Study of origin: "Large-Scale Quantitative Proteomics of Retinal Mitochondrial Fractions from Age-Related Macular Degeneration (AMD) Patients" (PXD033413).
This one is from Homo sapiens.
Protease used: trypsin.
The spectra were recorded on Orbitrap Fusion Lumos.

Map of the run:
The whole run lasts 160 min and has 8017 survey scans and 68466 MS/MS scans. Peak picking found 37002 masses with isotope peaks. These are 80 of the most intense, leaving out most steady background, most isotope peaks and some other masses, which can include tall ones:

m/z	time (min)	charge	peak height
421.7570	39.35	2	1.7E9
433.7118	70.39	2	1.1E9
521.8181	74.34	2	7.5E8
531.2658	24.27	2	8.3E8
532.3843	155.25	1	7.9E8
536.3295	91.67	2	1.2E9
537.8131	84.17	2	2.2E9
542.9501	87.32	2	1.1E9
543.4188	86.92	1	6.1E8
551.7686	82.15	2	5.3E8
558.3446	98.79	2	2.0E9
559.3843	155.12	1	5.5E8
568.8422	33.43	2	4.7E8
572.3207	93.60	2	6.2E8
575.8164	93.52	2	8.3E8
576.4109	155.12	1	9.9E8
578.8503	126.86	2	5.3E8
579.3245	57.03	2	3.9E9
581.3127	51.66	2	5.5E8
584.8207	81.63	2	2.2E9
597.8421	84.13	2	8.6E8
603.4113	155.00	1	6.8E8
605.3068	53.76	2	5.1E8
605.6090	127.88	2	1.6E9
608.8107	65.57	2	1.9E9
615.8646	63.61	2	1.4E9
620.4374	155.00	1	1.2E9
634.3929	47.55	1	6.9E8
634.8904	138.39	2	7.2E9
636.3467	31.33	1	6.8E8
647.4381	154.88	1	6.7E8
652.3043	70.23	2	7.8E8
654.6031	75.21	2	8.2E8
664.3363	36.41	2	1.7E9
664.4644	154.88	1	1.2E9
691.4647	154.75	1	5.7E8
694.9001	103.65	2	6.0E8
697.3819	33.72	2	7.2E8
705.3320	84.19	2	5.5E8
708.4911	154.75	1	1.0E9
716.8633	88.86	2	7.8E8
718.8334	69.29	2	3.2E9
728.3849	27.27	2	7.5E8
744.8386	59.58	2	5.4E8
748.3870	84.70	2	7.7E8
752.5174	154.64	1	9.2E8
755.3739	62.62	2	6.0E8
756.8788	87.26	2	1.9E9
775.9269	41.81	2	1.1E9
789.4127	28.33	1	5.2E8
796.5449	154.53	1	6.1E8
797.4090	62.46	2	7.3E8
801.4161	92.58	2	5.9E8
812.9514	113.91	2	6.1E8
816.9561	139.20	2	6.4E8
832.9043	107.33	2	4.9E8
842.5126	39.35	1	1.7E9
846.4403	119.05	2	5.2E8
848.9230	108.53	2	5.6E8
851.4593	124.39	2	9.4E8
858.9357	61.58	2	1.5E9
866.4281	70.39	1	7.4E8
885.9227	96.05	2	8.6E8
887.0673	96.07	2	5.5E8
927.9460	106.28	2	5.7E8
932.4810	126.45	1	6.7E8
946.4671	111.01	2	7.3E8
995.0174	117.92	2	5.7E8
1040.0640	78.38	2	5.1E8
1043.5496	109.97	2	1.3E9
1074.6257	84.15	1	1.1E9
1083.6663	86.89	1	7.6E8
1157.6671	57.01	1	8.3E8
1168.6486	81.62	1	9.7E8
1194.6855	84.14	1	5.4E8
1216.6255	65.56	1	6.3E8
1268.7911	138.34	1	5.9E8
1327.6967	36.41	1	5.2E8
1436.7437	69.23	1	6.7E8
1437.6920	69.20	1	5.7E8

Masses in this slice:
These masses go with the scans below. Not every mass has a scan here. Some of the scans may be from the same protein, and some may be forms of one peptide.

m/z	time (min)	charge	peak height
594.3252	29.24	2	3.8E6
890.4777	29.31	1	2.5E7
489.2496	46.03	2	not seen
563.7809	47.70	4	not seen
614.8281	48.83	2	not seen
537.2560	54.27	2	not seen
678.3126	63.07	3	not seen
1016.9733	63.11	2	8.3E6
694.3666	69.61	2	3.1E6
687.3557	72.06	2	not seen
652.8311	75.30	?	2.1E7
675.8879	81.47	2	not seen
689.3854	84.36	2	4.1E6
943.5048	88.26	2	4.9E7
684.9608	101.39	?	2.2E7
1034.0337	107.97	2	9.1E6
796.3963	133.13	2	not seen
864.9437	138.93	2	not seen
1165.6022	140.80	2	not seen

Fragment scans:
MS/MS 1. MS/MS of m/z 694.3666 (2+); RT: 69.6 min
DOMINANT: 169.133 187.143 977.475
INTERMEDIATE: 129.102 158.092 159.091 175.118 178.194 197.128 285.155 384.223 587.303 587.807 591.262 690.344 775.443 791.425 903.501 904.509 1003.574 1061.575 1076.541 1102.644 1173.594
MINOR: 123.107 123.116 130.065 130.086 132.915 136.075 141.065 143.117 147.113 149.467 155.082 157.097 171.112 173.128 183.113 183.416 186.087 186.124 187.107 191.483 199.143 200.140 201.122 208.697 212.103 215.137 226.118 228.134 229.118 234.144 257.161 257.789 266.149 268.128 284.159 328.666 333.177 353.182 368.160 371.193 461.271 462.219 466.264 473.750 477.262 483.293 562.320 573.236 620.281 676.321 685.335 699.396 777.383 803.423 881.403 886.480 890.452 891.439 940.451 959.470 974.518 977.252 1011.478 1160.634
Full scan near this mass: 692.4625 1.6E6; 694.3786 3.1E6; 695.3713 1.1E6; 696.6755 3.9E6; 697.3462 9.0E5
Assignment: TLPVSSLVEEGEK (high)
Assigned peaks: 147.113 [y1], 333.177 [y3], 462.219 [y4], 591.262 [y5], 690.344 [y6], 803.423 [y7], 890.452 [y8], 977.475 [y9], 1076.541 [y10], 1173.594 [y11], 587.303 [y11 2+], 215.137 [b2], 129.102 [y1-H2O], 130.086 [y1-NH3], 959.470 [y9-H2O], 197.128 [b2-H2O], 187.143 [a2], 266.149 [internal-PVS-H2O], 284.159 [internal-PVS], 371.193 [internal-PVSS], 587.807 [y11 2+ isotope]
Likely also present: EVVSAQPATFLAR, charge 2, m/z 694.88; its peaks: 175.118 [y1], 229.118 [b2], 775.443 [y7], 903.501 [y8], 1061.575 [y10], 1160.634 [y11]

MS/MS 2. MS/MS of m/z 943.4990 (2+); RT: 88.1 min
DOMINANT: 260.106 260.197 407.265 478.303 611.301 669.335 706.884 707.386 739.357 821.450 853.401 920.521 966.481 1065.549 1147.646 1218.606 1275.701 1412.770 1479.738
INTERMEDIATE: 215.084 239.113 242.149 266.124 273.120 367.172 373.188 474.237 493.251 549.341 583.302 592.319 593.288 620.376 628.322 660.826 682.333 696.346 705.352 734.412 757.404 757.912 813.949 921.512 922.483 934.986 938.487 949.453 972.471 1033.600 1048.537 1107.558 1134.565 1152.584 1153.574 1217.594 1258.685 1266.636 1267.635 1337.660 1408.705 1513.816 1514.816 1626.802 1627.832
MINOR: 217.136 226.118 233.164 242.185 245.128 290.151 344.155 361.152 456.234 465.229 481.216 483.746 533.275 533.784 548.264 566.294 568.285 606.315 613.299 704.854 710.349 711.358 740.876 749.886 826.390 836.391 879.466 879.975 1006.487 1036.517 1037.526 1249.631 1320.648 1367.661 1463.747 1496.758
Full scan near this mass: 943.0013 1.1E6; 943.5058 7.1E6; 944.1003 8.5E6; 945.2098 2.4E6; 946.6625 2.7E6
Assignment: GAMITHQNIVSNAAAFLK (high)
Assigned peaks: 260.197 [y2], 407.265 [y3], 478.303 [y4], 549.341 [y5], 620.376 [y6], 734.412 [y7], 821.450 [y8], 920.521 [y9], 1033.600 [y10], 1147.646 [y11], 1275.701 [y12], 1412.770 [y13], 706.884 [y13 2+], 1513.816 [y14], 757.404 [y14 2+], 813.949 [y15 2+], 879.466 [y16 2+], 260.106 [b3], 373.188 [b4], 474.237 [b5], 611.301 [b6], 739.357 [b7], 853.401 [b8], 966.481 [b9], 483.746 [b9 2+], 1065.549 [b10], 533.275 [b10 2+], 1152.584 [b11], 1266.636 [b12], 1337.660 [b13], 669.335 [b13 2+], 1408.705 [b14], 704.854 [b14 2+], 1479.738 [b15], 1626.802 [b16], 242.185 [y2-H2O], 1258.685 [y12-NH3], 456.234 [b5-H2O], 593.288 [b6-H2O], 949.453 [b9-NH3], 1048.537 [b10-NH3], 1134.565 [b11-H2O], 568.285 [b11-NH3 2+], 1320.648 [b13-NH3], 660.826 [b13-NH3 2+], 696.346 [b14-NH3 2+], 583.302 [a6], 711.358 [a7], 938.487 [a9], 934.986 [p-NH3 2+], 239.113 [internal-TH], 266.124 [internal-HQ], 273.120 [internal-SNA], 290.151 [internal-AAF], 344.155 [internal-SNAA], 367.172 [internal-THQ], 481.216 [internal-THQN], 493.251 [internal-HQNI], 705.352 [b14 2+ isotope], 707.386 [y13 2+ isotope], 757.912 [y14 2+ isotope], 879.975 [y16 2+ isotope], 1267.635 [b12 isotope], 1514.816 [y14 isotope]

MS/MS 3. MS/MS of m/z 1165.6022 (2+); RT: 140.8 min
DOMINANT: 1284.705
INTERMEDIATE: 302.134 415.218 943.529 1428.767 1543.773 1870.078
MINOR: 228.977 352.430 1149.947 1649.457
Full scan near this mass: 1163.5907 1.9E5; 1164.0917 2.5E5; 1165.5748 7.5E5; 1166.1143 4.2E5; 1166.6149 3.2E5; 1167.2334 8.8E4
Assignment: SVDLVSSVDGSPPFPVSLSWVR (fairly high)
Assigned peaks: 943.529 [y8], 1284.705 [y11], 1428.767 [y13], 1543.773 [y14], 302.134 [b3], 415.218 [b4]

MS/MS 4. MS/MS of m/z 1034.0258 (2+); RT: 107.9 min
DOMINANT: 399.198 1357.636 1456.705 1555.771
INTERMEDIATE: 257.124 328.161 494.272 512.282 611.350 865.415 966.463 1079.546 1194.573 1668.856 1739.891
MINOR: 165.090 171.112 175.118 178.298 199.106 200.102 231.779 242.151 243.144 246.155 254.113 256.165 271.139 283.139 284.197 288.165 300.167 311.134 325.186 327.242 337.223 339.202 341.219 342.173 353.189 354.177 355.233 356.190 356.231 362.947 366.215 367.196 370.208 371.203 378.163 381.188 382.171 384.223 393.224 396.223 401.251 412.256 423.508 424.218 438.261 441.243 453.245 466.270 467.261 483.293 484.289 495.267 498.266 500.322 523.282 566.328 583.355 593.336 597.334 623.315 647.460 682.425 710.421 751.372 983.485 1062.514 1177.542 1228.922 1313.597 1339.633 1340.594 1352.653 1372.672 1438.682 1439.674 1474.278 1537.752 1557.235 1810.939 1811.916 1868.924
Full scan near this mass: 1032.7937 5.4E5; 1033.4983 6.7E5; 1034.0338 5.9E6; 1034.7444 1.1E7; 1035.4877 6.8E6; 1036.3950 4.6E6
Assignment: GAQAAIVVYDITNQETFAR (high)
Assigned peaks: 175.118 [y1], 246.155 [y2], 393.224 [y3], 494.272 [y4], 623.315 [y5], 751.372 [y6], 865.415 [y7], 966.463 [y8], 1079.546 [y9], 1194.573 [y10], 1357.636 [y11], 1456.705 [y12], 1555.771 [y13], 1668.856 [y14], 1739.891 [y15], 1810.939 [y16], 257.124 [b3], 328.161 [b4], 399.198 [b5], 512.282 [b6], 611.350 [b7], 710.421 [b8], 1062.514 [y9-NH3], 1177.542 [y10-NH3], 1339.633 [y11-H2O], 1438.682 [y12-H2O], 1439.674 [y12-NH3], 1537.752 [y13-H2O], 311.134 [b4-NH3], 381.188 [b5-H2O], 382.171 [b5-NH3], 593.336 [b7-H2O], 300.167 [a4], 371.203 [a5], 484.289 [a6], 583.355 [a7], 682.425 [a8], 200.102 [internal-AQ], 256.165 [internal-AAI], 271.139 [internal-AQA], 284.197 [internal-AIV], 355.233 [internal-AAIV], 378.163 [internal-VYD], 384.223 [internal-QAAI]

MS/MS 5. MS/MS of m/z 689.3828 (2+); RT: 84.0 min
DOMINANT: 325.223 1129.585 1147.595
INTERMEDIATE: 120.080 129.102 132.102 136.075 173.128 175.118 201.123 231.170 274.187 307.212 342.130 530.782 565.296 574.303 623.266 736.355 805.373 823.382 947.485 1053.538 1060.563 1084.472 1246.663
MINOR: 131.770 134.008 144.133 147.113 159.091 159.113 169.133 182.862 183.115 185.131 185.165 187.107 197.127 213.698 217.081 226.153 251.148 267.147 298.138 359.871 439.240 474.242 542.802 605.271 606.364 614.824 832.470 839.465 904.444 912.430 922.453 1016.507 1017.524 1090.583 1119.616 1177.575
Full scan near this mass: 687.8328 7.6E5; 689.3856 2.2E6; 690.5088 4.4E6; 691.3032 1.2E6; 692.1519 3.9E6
Assignment: KPVPPSPEDLSVI (high)
Assigned peaks: 132.102 [y1], 231.170 [y2], 1053.538 [y10], 226.153 [b2], 325.223 [b3], 606.364 [b6], 832.470 [b8], 947.485 [b9], 474.242 [b9 2+], 1060.563 [b10], 530.782 [b10 2+], 1147.595 [b11], 574.303 [b11 2+], 1246.663 [b12], 307.212 [b3-H2O], 1129.585 [b11-H2O], 565.296 [b11-H2O 2+], 614.824 [b12-H2O 2+], 159.113 [internal-SV-CO], 169.133 [internal-PV-CO], 173.128 [internal-LS-CO], 187.107 [internal-SV], 197.127 [internal-PV], 201.123 [internal-LS], 342.130 [internal-PED], 623.266 [internal-PPSPED]

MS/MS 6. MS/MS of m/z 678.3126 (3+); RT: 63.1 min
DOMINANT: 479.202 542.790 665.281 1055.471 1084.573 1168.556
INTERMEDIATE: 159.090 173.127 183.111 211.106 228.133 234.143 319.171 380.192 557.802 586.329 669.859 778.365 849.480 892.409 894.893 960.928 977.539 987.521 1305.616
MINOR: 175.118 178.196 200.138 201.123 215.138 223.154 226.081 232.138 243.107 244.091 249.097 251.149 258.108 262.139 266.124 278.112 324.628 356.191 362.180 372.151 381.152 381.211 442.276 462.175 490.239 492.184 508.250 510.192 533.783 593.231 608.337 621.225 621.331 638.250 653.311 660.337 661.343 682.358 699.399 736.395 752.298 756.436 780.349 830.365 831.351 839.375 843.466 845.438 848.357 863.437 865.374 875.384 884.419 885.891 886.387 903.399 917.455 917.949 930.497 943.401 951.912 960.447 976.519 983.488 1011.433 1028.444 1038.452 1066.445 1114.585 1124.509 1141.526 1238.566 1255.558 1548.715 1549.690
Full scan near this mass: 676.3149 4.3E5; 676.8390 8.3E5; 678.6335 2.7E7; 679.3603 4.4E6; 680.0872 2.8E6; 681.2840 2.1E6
Assignment: LNQENEHIYNLWC[Carbamidomethyl]SGR (high)
Assigned peaks: 175.118 [y1], 232.138 [y2], 319.171 [y3], 479.202 [y4], 665.281 [y5], 778.365 [y6], 892.409 [y7], 1055.471 [y8], 1168.556 [y9], 1305.616 [y10], 653.311 [y10 2+], 1548.715 [y12], 839.375 [y13 2+], 903.399 [y14 2+], 228.133 [b2], 356.191 [b3], 865.374 [b7], 1141.526 [b9], 1255.558 [b10], 462.175 [y4-NH3], 324.628 [y5-NH3 2+], 875.384 [y7-NH3], 1038.452 [y8-NH3], 830.365 [y13-H2O 2+], 894.893 [y14-NH3 2+], 951.912 [y15-NH3 2+], 211.106 [b2-NH3], 848.357 [b7-NH3], 960.447 [b8-H2O], 1124.509 [b9-NH3], 200.138 [a2], 223.154 [internal-HI-CO], 226.081 [internal-EN-H2O], 243.107 [internal-NQ], 244.091 [internal-EN], 251.149 [internal-HI], 258.108 [internal-QE], 278.112 [internal-YN], 372.151 [internal-NQE], 381.152 [internal-NEH], 510.192 [internal-ENEH], 159.090 [immonium W]
Likely also present: ELHQLQNLFSK, charge 2, m/z 678.87; its peaks: 234.143 [y2], 380.192 [b3], 381.211 [y3], 508.250 [b4], 608.337 [y5], 621.331 [b5], 736.395 [y6], 849.480 [y7], 863.437 [b7], 976.519 [b8], 977.539 [y8]

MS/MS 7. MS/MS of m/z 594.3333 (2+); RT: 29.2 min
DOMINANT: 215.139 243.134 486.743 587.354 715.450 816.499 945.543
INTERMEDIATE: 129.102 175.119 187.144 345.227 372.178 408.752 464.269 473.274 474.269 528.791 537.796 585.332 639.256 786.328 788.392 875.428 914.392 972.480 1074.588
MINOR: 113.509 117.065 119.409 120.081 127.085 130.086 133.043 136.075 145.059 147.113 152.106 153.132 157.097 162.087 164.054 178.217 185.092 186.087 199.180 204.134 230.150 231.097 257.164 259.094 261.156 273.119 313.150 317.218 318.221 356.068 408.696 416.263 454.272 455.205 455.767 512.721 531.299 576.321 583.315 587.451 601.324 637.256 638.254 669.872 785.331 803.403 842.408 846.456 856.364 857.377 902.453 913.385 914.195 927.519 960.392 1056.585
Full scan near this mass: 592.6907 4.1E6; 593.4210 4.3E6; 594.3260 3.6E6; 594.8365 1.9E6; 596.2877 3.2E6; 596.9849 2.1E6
Assignment: LEETKLEAVR (high)
Assigned peaks: 175.119 [y1], 345.227 [y3], 474.269 [y4], 587.354 [y5], 715.450 [y6], 816.499 [y7], 408.752 [y7 2+], 945.543 [y8], 473.274 [y8 2+], 1074.588 [y9], 537.796 [y9 2+], 243.134 [b2], 372.178 [b3], 601.324 [b5], 257.164 [y2-NH3], 464.269 [y8-H2O 2+], 528.791 [y9-H2O 2+], 583.315 [b5-H2O], 215.139 [a2], 585.332 [p-H2O 2+], 230.150 [internal-TK], 231.097 [internal-ET], 259.094 [internal-EE]

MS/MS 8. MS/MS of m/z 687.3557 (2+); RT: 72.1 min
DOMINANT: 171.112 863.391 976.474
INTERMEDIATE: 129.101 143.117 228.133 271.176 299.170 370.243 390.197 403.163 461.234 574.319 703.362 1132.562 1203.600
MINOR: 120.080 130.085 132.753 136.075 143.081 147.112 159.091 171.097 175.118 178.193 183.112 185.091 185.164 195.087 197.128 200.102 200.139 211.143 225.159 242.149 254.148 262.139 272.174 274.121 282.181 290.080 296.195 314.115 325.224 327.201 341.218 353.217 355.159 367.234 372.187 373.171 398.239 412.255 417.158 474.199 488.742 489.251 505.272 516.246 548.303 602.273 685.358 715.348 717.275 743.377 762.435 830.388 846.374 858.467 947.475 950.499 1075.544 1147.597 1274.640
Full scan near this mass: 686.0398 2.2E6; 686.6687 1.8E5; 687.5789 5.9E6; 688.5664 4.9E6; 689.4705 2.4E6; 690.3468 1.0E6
Assignment: VAAGVLC[Carbamidomethyl]ELAQDK (high)
Assigned peaks: 147.112 [y1], 262.139 [y2], 390.197 [y3], 461.234 [y4], 574.319 [y5], 703.362 [y6], 863.391 [y7], 976.474 [y8], 488.742 [y8 2+], 1075.544 [y9], 1132.562 [y10], 1203.600 [y11], 1274.640 [y12], 171.112 [b2], 242.149 [b3], 299.170 [b4], 398.239 [b5], 129.101 [y1-H2O], 130.085 [y1-NH3], 372.187 [y3-H2O], 373.171 [y3-NH3], 143.117 [a2], 271.176 [a4], 370.243 [a5], 143.081 [internal-AA], 200.102 [internal-AQ], 228.133 [internal-AGV], 274.121 [internal-LC[Carbamidomethyl]], 290.080 [internal-C[Carbamidomethyl]E], 341.218 [internal-AGVL], 403.163 [internal-LC[Carbamidomethyl]E], 474.199 [internal-C[Carbamidomethyl]ELA], 516.246 [internal-LC[Carbamidomethyl]EL]

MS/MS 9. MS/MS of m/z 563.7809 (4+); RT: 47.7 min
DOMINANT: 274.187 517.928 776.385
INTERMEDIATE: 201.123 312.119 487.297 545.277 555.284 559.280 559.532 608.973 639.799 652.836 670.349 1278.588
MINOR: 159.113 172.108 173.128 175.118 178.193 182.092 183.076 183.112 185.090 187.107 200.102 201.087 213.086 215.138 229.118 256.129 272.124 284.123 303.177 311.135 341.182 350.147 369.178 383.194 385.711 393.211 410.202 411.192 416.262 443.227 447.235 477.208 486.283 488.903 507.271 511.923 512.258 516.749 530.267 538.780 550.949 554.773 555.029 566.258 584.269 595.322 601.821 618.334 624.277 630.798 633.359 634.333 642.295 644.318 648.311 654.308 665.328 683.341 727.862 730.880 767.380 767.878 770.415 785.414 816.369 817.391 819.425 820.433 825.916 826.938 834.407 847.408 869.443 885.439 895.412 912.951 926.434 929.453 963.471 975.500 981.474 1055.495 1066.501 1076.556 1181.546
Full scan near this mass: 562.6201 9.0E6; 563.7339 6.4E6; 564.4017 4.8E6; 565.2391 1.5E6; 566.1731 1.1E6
Assignment: QAEVSSVPDHLTSC[Carbamidomethyl]VRPDVR (high)
Assigned peaks: 175.118 [y1], 274.187 [y2], 545.277 [y9 2+], 601.821 [y10 2+], 670.349 [y11 2+], 447.235 [y11 3+], 727.862 [y12 2+], 776.385 [y13 2+], 517.928 [y13 3+], 825.916 [y14 2+], 550.949 [y14 3+], 869.443 [y15 2+], 912.951 [y16 2+], 608.973 [y16 3+], 200.102 [b2], 767.380 [y13-H2O 2+], 767.878 [y13-NH3 2+], 182.092 [b2-H2O], 183.076 [b2-NH3], 311.135 [b3-H2O], 312.119 [b3-NH3], 410.202 [b4-H2O], 411.192 [b4-NH3], 584.269 [b6-H2O], 683.341 [b7-H2O], 895.412 [b9-H2O], 172.108 [a2], 559.280 [p-H2O 4+], 559.532 [p-NH3 4+], 159.113 [internal-VS-CO], 185.090 [internal-PD-CO], 187.107 [internal-VS], 201.087 [internal-AE], 201.123 [internal-EV-CO], 213.086 [internal-PD], 215.138 [internal-LT], 229.118 [internal-EV], 350.147 [internal-PDH]

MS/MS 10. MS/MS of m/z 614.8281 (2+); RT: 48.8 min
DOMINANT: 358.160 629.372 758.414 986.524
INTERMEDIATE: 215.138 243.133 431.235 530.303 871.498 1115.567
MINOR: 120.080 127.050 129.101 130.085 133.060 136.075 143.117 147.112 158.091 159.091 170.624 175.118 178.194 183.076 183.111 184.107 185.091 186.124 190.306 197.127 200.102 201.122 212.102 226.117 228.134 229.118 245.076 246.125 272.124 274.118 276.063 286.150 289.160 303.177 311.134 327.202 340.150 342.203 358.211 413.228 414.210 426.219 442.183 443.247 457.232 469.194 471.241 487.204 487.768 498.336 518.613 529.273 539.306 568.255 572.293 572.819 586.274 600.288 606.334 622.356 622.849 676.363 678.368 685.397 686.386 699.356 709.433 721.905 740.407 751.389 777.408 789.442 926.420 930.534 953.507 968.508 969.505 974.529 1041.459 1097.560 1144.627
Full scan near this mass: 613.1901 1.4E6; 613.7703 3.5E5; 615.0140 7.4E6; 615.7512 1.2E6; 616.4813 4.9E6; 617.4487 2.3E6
Assignment: LEDLEVVQQR (high)
Assigned peaks: 175.118 [y1], 303.177 [y2], 431.235 [y3], 530.303 [y4], 629.372 [y5], 758.414 [y6], 871.498 [y7], 986.524 [y8], 1115.567 [y9], 243.133 [b2], 358.160 [b3], 471.241 [b4], 600.288 [b5], 699.356 [b6], 158.091 [y1-NH3], 286.150 [y2-NH3], 413.228 [y3-H2O], 414.210 [y3-NH3], 740.407 [y6-H2O], 968.508 [y8-H2O], 969.505 [y8-NH3], 1097.560 [y9-H2O], 340.150 [b3-H2O], 215.138 [a2], 443.247 [a4], 572.293 [a5], 201.122 [internal-DL-CO], 228.134 [internal-VQ], 229.118 [internal-DL], 245.076 [internal-ED], 327.202 [internal-VVQ], 342.203 [internal-LEV], 457.232 [internal-DLEV], 487.204 [internal-EDLE]

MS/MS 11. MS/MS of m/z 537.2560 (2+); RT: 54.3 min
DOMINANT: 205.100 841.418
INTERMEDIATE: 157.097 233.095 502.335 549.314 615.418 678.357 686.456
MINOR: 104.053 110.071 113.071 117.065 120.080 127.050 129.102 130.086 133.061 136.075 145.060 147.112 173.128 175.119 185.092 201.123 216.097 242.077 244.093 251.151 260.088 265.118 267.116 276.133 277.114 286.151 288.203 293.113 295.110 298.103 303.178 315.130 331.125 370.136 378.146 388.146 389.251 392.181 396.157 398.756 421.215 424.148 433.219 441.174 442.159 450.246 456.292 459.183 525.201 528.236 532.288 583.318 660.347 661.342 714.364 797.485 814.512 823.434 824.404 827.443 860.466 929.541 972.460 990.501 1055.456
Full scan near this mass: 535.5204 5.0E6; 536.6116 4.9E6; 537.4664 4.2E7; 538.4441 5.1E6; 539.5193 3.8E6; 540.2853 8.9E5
Assignment: TMYEVFQR (high)
Assigned peaks: 175.119 [y1], 303.178 [y2], 450.246 [y3], 549.314 [y4], 678.357 [y5], 841.418 [y6], 421.215 [y6 2+], 972.460 [y7], 233.095 [b2], 396.157 [b3], 525.201 [b4], 286.151 [y2-NH3], 433.219 [y3-NH3], 532.288 [y4-NH3], 660.347 [y5-H2O], 378.146 [b3-H2O], 205.100 [a2], 265.118 [internal-YE-CO], 267.116 [internal-MY-CO], 276.133 [internal-FQ], 293.113 [internal-YE], 295.110 [internal-MY], 392.181 [internal-YEV], 104.053 [immonium M], 120.080 [immonium F], 136.075 [immonium Y]

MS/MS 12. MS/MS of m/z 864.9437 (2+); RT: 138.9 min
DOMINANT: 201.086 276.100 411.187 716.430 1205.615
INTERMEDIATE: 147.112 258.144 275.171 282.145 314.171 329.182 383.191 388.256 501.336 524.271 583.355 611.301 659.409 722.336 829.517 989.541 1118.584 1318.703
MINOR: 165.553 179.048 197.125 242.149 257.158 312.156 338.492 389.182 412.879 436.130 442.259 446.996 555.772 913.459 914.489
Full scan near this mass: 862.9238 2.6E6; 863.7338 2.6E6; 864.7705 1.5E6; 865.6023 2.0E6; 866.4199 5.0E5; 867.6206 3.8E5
Assignment: [Gln->pyro-Glu]-QVAELSEC[Carbamidomethyl]IGSALIQK (high)
Assigned peaks: 147.112 [y1], 275.171 [y2], 388.256 [y3], 501.336 [y4], 659.409 [y6], 716.430 [y7], 829.517 [y8], 989.541 [y9], 1118.584 [y10], 1205.615 [y11], 1318.703 [y12], 282.145 [b3], 411.187 [b4], 524.271 [b5], 611.301 [b6], 257.158 [y2-H2O], 258.144 [y2-NH3], 722.336 [b7-H2O], 383.191 [a4], 201.086 [internal-AE], 242.149 [internal-IQ], 314.171 [internal-AEL], 329.182 [internal-IGSA]

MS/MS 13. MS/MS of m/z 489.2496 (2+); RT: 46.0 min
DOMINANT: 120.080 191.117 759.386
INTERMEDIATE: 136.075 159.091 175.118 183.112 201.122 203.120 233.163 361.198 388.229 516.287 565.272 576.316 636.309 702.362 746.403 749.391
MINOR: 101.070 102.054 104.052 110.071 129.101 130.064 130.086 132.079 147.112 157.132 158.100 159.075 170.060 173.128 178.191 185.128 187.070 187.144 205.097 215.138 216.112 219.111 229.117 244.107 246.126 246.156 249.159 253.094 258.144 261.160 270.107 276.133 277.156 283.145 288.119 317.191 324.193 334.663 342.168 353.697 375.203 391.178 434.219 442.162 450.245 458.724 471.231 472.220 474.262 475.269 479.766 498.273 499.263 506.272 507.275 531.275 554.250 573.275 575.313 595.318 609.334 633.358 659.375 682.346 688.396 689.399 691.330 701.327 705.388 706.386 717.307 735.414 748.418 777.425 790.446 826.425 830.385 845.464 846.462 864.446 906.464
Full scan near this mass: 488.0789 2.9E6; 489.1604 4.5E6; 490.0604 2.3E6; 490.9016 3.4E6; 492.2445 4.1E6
Assignment: AFGWQAAAR (high)
Assigned peaks: 175.118 [y1], 246.156 [y2], 317.191 [y3], 388.229 [y4], 516.287 [y5], 702.362 [y6], 759.386 [y7], 906.464 [y8], 219.111 [b2], 276.133 [b3], 499.263 [y5-NH3], 191.117 [a2], 391.178 [internal-FGW], 101.070 [immonium Q], 120.080 [immonium F], 159.091 [immonium W]

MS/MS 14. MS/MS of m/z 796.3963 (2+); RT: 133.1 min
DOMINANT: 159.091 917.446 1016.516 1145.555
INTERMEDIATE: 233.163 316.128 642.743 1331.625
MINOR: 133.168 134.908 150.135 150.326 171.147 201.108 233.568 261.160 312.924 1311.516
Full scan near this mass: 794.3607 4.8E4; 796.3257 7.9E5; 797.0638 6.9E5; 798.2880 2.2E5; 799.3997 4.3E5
Assignment: FLWEVGEAEAWVR (fairly high)
Assigned peaks: 917.446 [y8], 1016.516 [y9], 1145.555 [y10], 1331.625 [y11], 261.160 [b2], 233.163 [a2], 316.128 [internal-WE], 159.091 [immonium W]

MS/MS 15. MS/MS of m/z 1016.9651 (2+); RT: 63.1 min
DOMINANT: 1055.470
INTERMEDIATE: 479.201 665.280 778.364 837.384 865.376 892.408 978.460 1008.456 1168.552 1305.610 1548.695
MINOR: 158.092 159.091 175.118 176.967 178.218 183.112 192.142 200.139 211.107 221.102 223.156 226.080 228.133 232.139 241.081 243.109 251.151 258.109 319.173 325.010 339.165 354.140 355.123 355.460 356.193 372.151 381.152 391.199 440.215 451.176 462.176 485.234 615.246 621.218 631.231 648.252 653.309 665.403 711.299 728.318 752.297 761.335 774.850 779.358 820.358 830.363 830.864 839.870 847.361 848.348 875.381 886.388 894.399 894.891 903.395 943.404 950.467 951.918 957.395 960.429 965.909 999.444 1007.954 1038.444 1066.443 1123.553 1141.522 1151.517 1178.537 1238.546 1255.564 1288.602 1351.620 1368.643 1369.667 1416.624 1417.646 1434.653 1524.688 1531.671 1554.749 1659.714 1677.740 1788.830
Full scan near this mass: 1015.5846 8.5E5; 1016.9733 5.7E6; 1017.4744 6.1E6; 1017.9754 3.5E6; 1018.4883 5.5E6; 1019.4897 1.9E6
Same neutral mass as scan 6, in a different charge state and at about the same time. Shared peaks include that scan's y6, y7, y8, y9, y10, y10 2+, y12 and y14 2+.
Assignment: LNQENEHIYNLWC[Carbamidomethyl]SGR (high)
Assigned peaks: 175.118 [y1], 232.139 [y2], 319.173 [y3], 479.201 [y4], 665.280 [y5], 778.364 [y6], 892.408 [y7], 1055.470 [y8], 1168.552 [y9], 1305.610 [y10], 653.309 [y10 2+], 1434.653 [y11], 1548.695 [y12], 774.850 [y12 2+], 1677.740 [y13], 903.395 [y14 2+], 960.429 [y15 2+], 228.133 [b2], 356.193 [b3], 485.234 [b4], 728.318 [b6], 865.376 [b7], 978.460 [b8], 1141.522 [b9], 1255.564 [b10], 1368.643 [b11], 158.092 [y1-NH3], 462.176 [y4-NH3], 648.252 [y5-NH3], 761.335 [y6-NH3], 875.381 [y7-NH3], 1038.444 [y8-NH3], 1151.517 [y9-NH3], 1531.671 [y12-NH3], 1659.714 [y13-H2O], 830.363 [y13-H2O 2+], 830.864 [y13-NH3 2+], 894.399 [y14-H2O 2+], 894.891 [y14-NH3 2+], 951.918 [y15-NH3 2+], 211.107 [b2-NH3], 339.165 [b3-NH3], 847.361 [b7-H2O], 848.348 [b7-NH3], 1238.546 [b10-NH3], 1351.620 [b11-NH3], 200.139 [a2], 837.384 [a7], 950.467 [a8], 1007.954 [p-H2O 2+], 1008.456 [p-NH3 2+], 223.156 [internal-HI-CO], 243.109 [internal-NQ], 251.151 [internal-HI], 258.109 [internal-QE], 354.140 [internal-NQE-H2O], 372.151 [internal-NQE], 381.152 [internal-NEH], 391.199 [internal-IYN], 159.091 [immonium W]

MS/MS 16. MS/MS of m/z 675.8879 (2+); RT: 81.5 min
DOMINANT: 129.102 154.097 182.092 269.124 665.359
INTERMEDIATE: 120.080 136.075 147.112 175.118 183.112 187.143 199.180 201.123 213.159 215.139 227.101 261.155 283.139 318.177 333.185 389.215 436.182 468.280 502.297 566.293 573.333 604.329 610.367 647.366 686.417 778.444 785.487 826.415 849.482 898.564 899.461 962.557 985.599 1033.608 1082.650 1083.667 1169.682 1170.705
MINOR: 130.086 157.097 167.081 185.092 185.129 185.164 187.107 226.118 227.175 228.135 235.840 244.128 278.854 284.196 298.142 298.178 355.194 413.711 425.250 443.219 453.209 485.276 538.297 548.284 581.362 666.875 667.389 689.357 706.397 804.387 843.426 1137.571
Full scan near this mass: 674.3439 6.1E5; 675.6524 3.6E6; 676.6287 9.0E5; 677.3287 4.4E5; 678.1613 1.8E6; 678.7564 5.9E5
Assignment: QAS[Dehydrated]PSIVIALAGNK (low)
Assigned peaks: 147.112 [y1], 261.155 [y2], 318.177 [y3], 389.215 [y4], 502.297 [y5], 573.333 [y6], 686.417 [y7], 785.487 [y8], 898.564 [y9], 985.599 [y10], 1082.650 [y11], 269.124 [b3], 453.209 [b5], 566.293 [b6], 665.359 [b7], 778.444 [b8], 849.482 [b9], 962.557 [b10], 1033.608 [b11], 129.102 [y1-H2O], 130.086 [y1-NH3], 244.128 [y2-NH3], 485.276 [y5-NH3], 182.092 [b2-H2O], 436.182 [b5-NH3], 548.284 [b6-H2O], 538.297 [a6], 157.097 [internal-PS-CO], 167.081 [internal-S[Dehydrated]P], 183.112 [internal-SI-H2O], 185.092 [internal-PS], 185.129 [internal-IA], 185.164 [internal-IV-CO], 201.123 [internal-SI], 213.159 [internal-IV], 284.196 [internal-VIA], 298.178 [internal-PSI], 581.362 [internal-PSIVIA]

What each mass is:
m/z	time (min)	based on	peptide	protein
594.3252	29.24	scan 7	LEETKLEAVR	MPP2
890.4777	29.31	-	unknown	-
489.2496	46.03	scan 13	AFGWQAAAR	PAQR4
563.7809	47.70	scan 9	QAEVSSVPDHLTSC[Carbamidomethyl]VRPDVR	ENPP2
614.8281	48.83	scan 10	LEDLEVVQQR	SPTBN2
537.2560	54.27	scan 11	TMYEVFQR	ACSL5
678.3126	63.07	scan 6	LNQENEHIYNLWC[Carbamidomethyl]SGR	CCDC47
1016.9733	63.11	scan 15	LNQENEHIYNLWC[Carbamidomethyl]SGR	CCDC47
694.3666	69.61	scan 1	TLPVSSLVEEGEK	DMXL1
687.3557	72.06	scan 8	VAAGVLC[Carbamidomethyl]ELAQDK	CTNNB1 (or a close relative)
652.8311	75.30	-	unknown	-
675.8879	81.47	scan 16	QAS[Dehydrated]PSIVIALAGNK (uncertain)	RAB5B, if the peptide is right
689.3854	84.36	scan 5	KPVPPSPEDLSVI	ACSL5
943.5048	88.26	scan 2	GAMITHQNIVSNAAAFLK	ACSL5
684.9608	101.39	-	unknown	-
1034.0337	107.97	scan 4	GAQAAIVVYDITNQETFAR	RAB5B
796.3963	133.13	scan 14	FLWEVGEAEAWVR	SPTBN2
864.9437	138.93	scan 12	[Gln->pyro-Glu]-QVAELSEC[Carbamidomethyl]IGSALIQK	ACSL1
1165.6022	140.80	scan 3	SVDLVSSVDGSPPFPVSLSWVR	DMXL1

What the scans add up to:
- Scans 1 and 3: 2 peptides of DmX-like protein 1 (DMXL1, Q9Y485). These scans cover residues 1202-1223 and 2376-2388 of its 3027 residues.
- Scans 2, 5 and 11: 3 peptides of Long-chain-fatty-acid--CoA ligase 5 (ACSL5, Q9ULC5). These scans cover residues 76-83, 246-258 and 270-287 of its 683 residues.
- Scans 10 and 14: 2 peptides of Spectrin beta chain, non-erythrocytic 2 (SPTBN2, O15020). These scans cover residues 646-658 and 884-893 of its 2390 residues.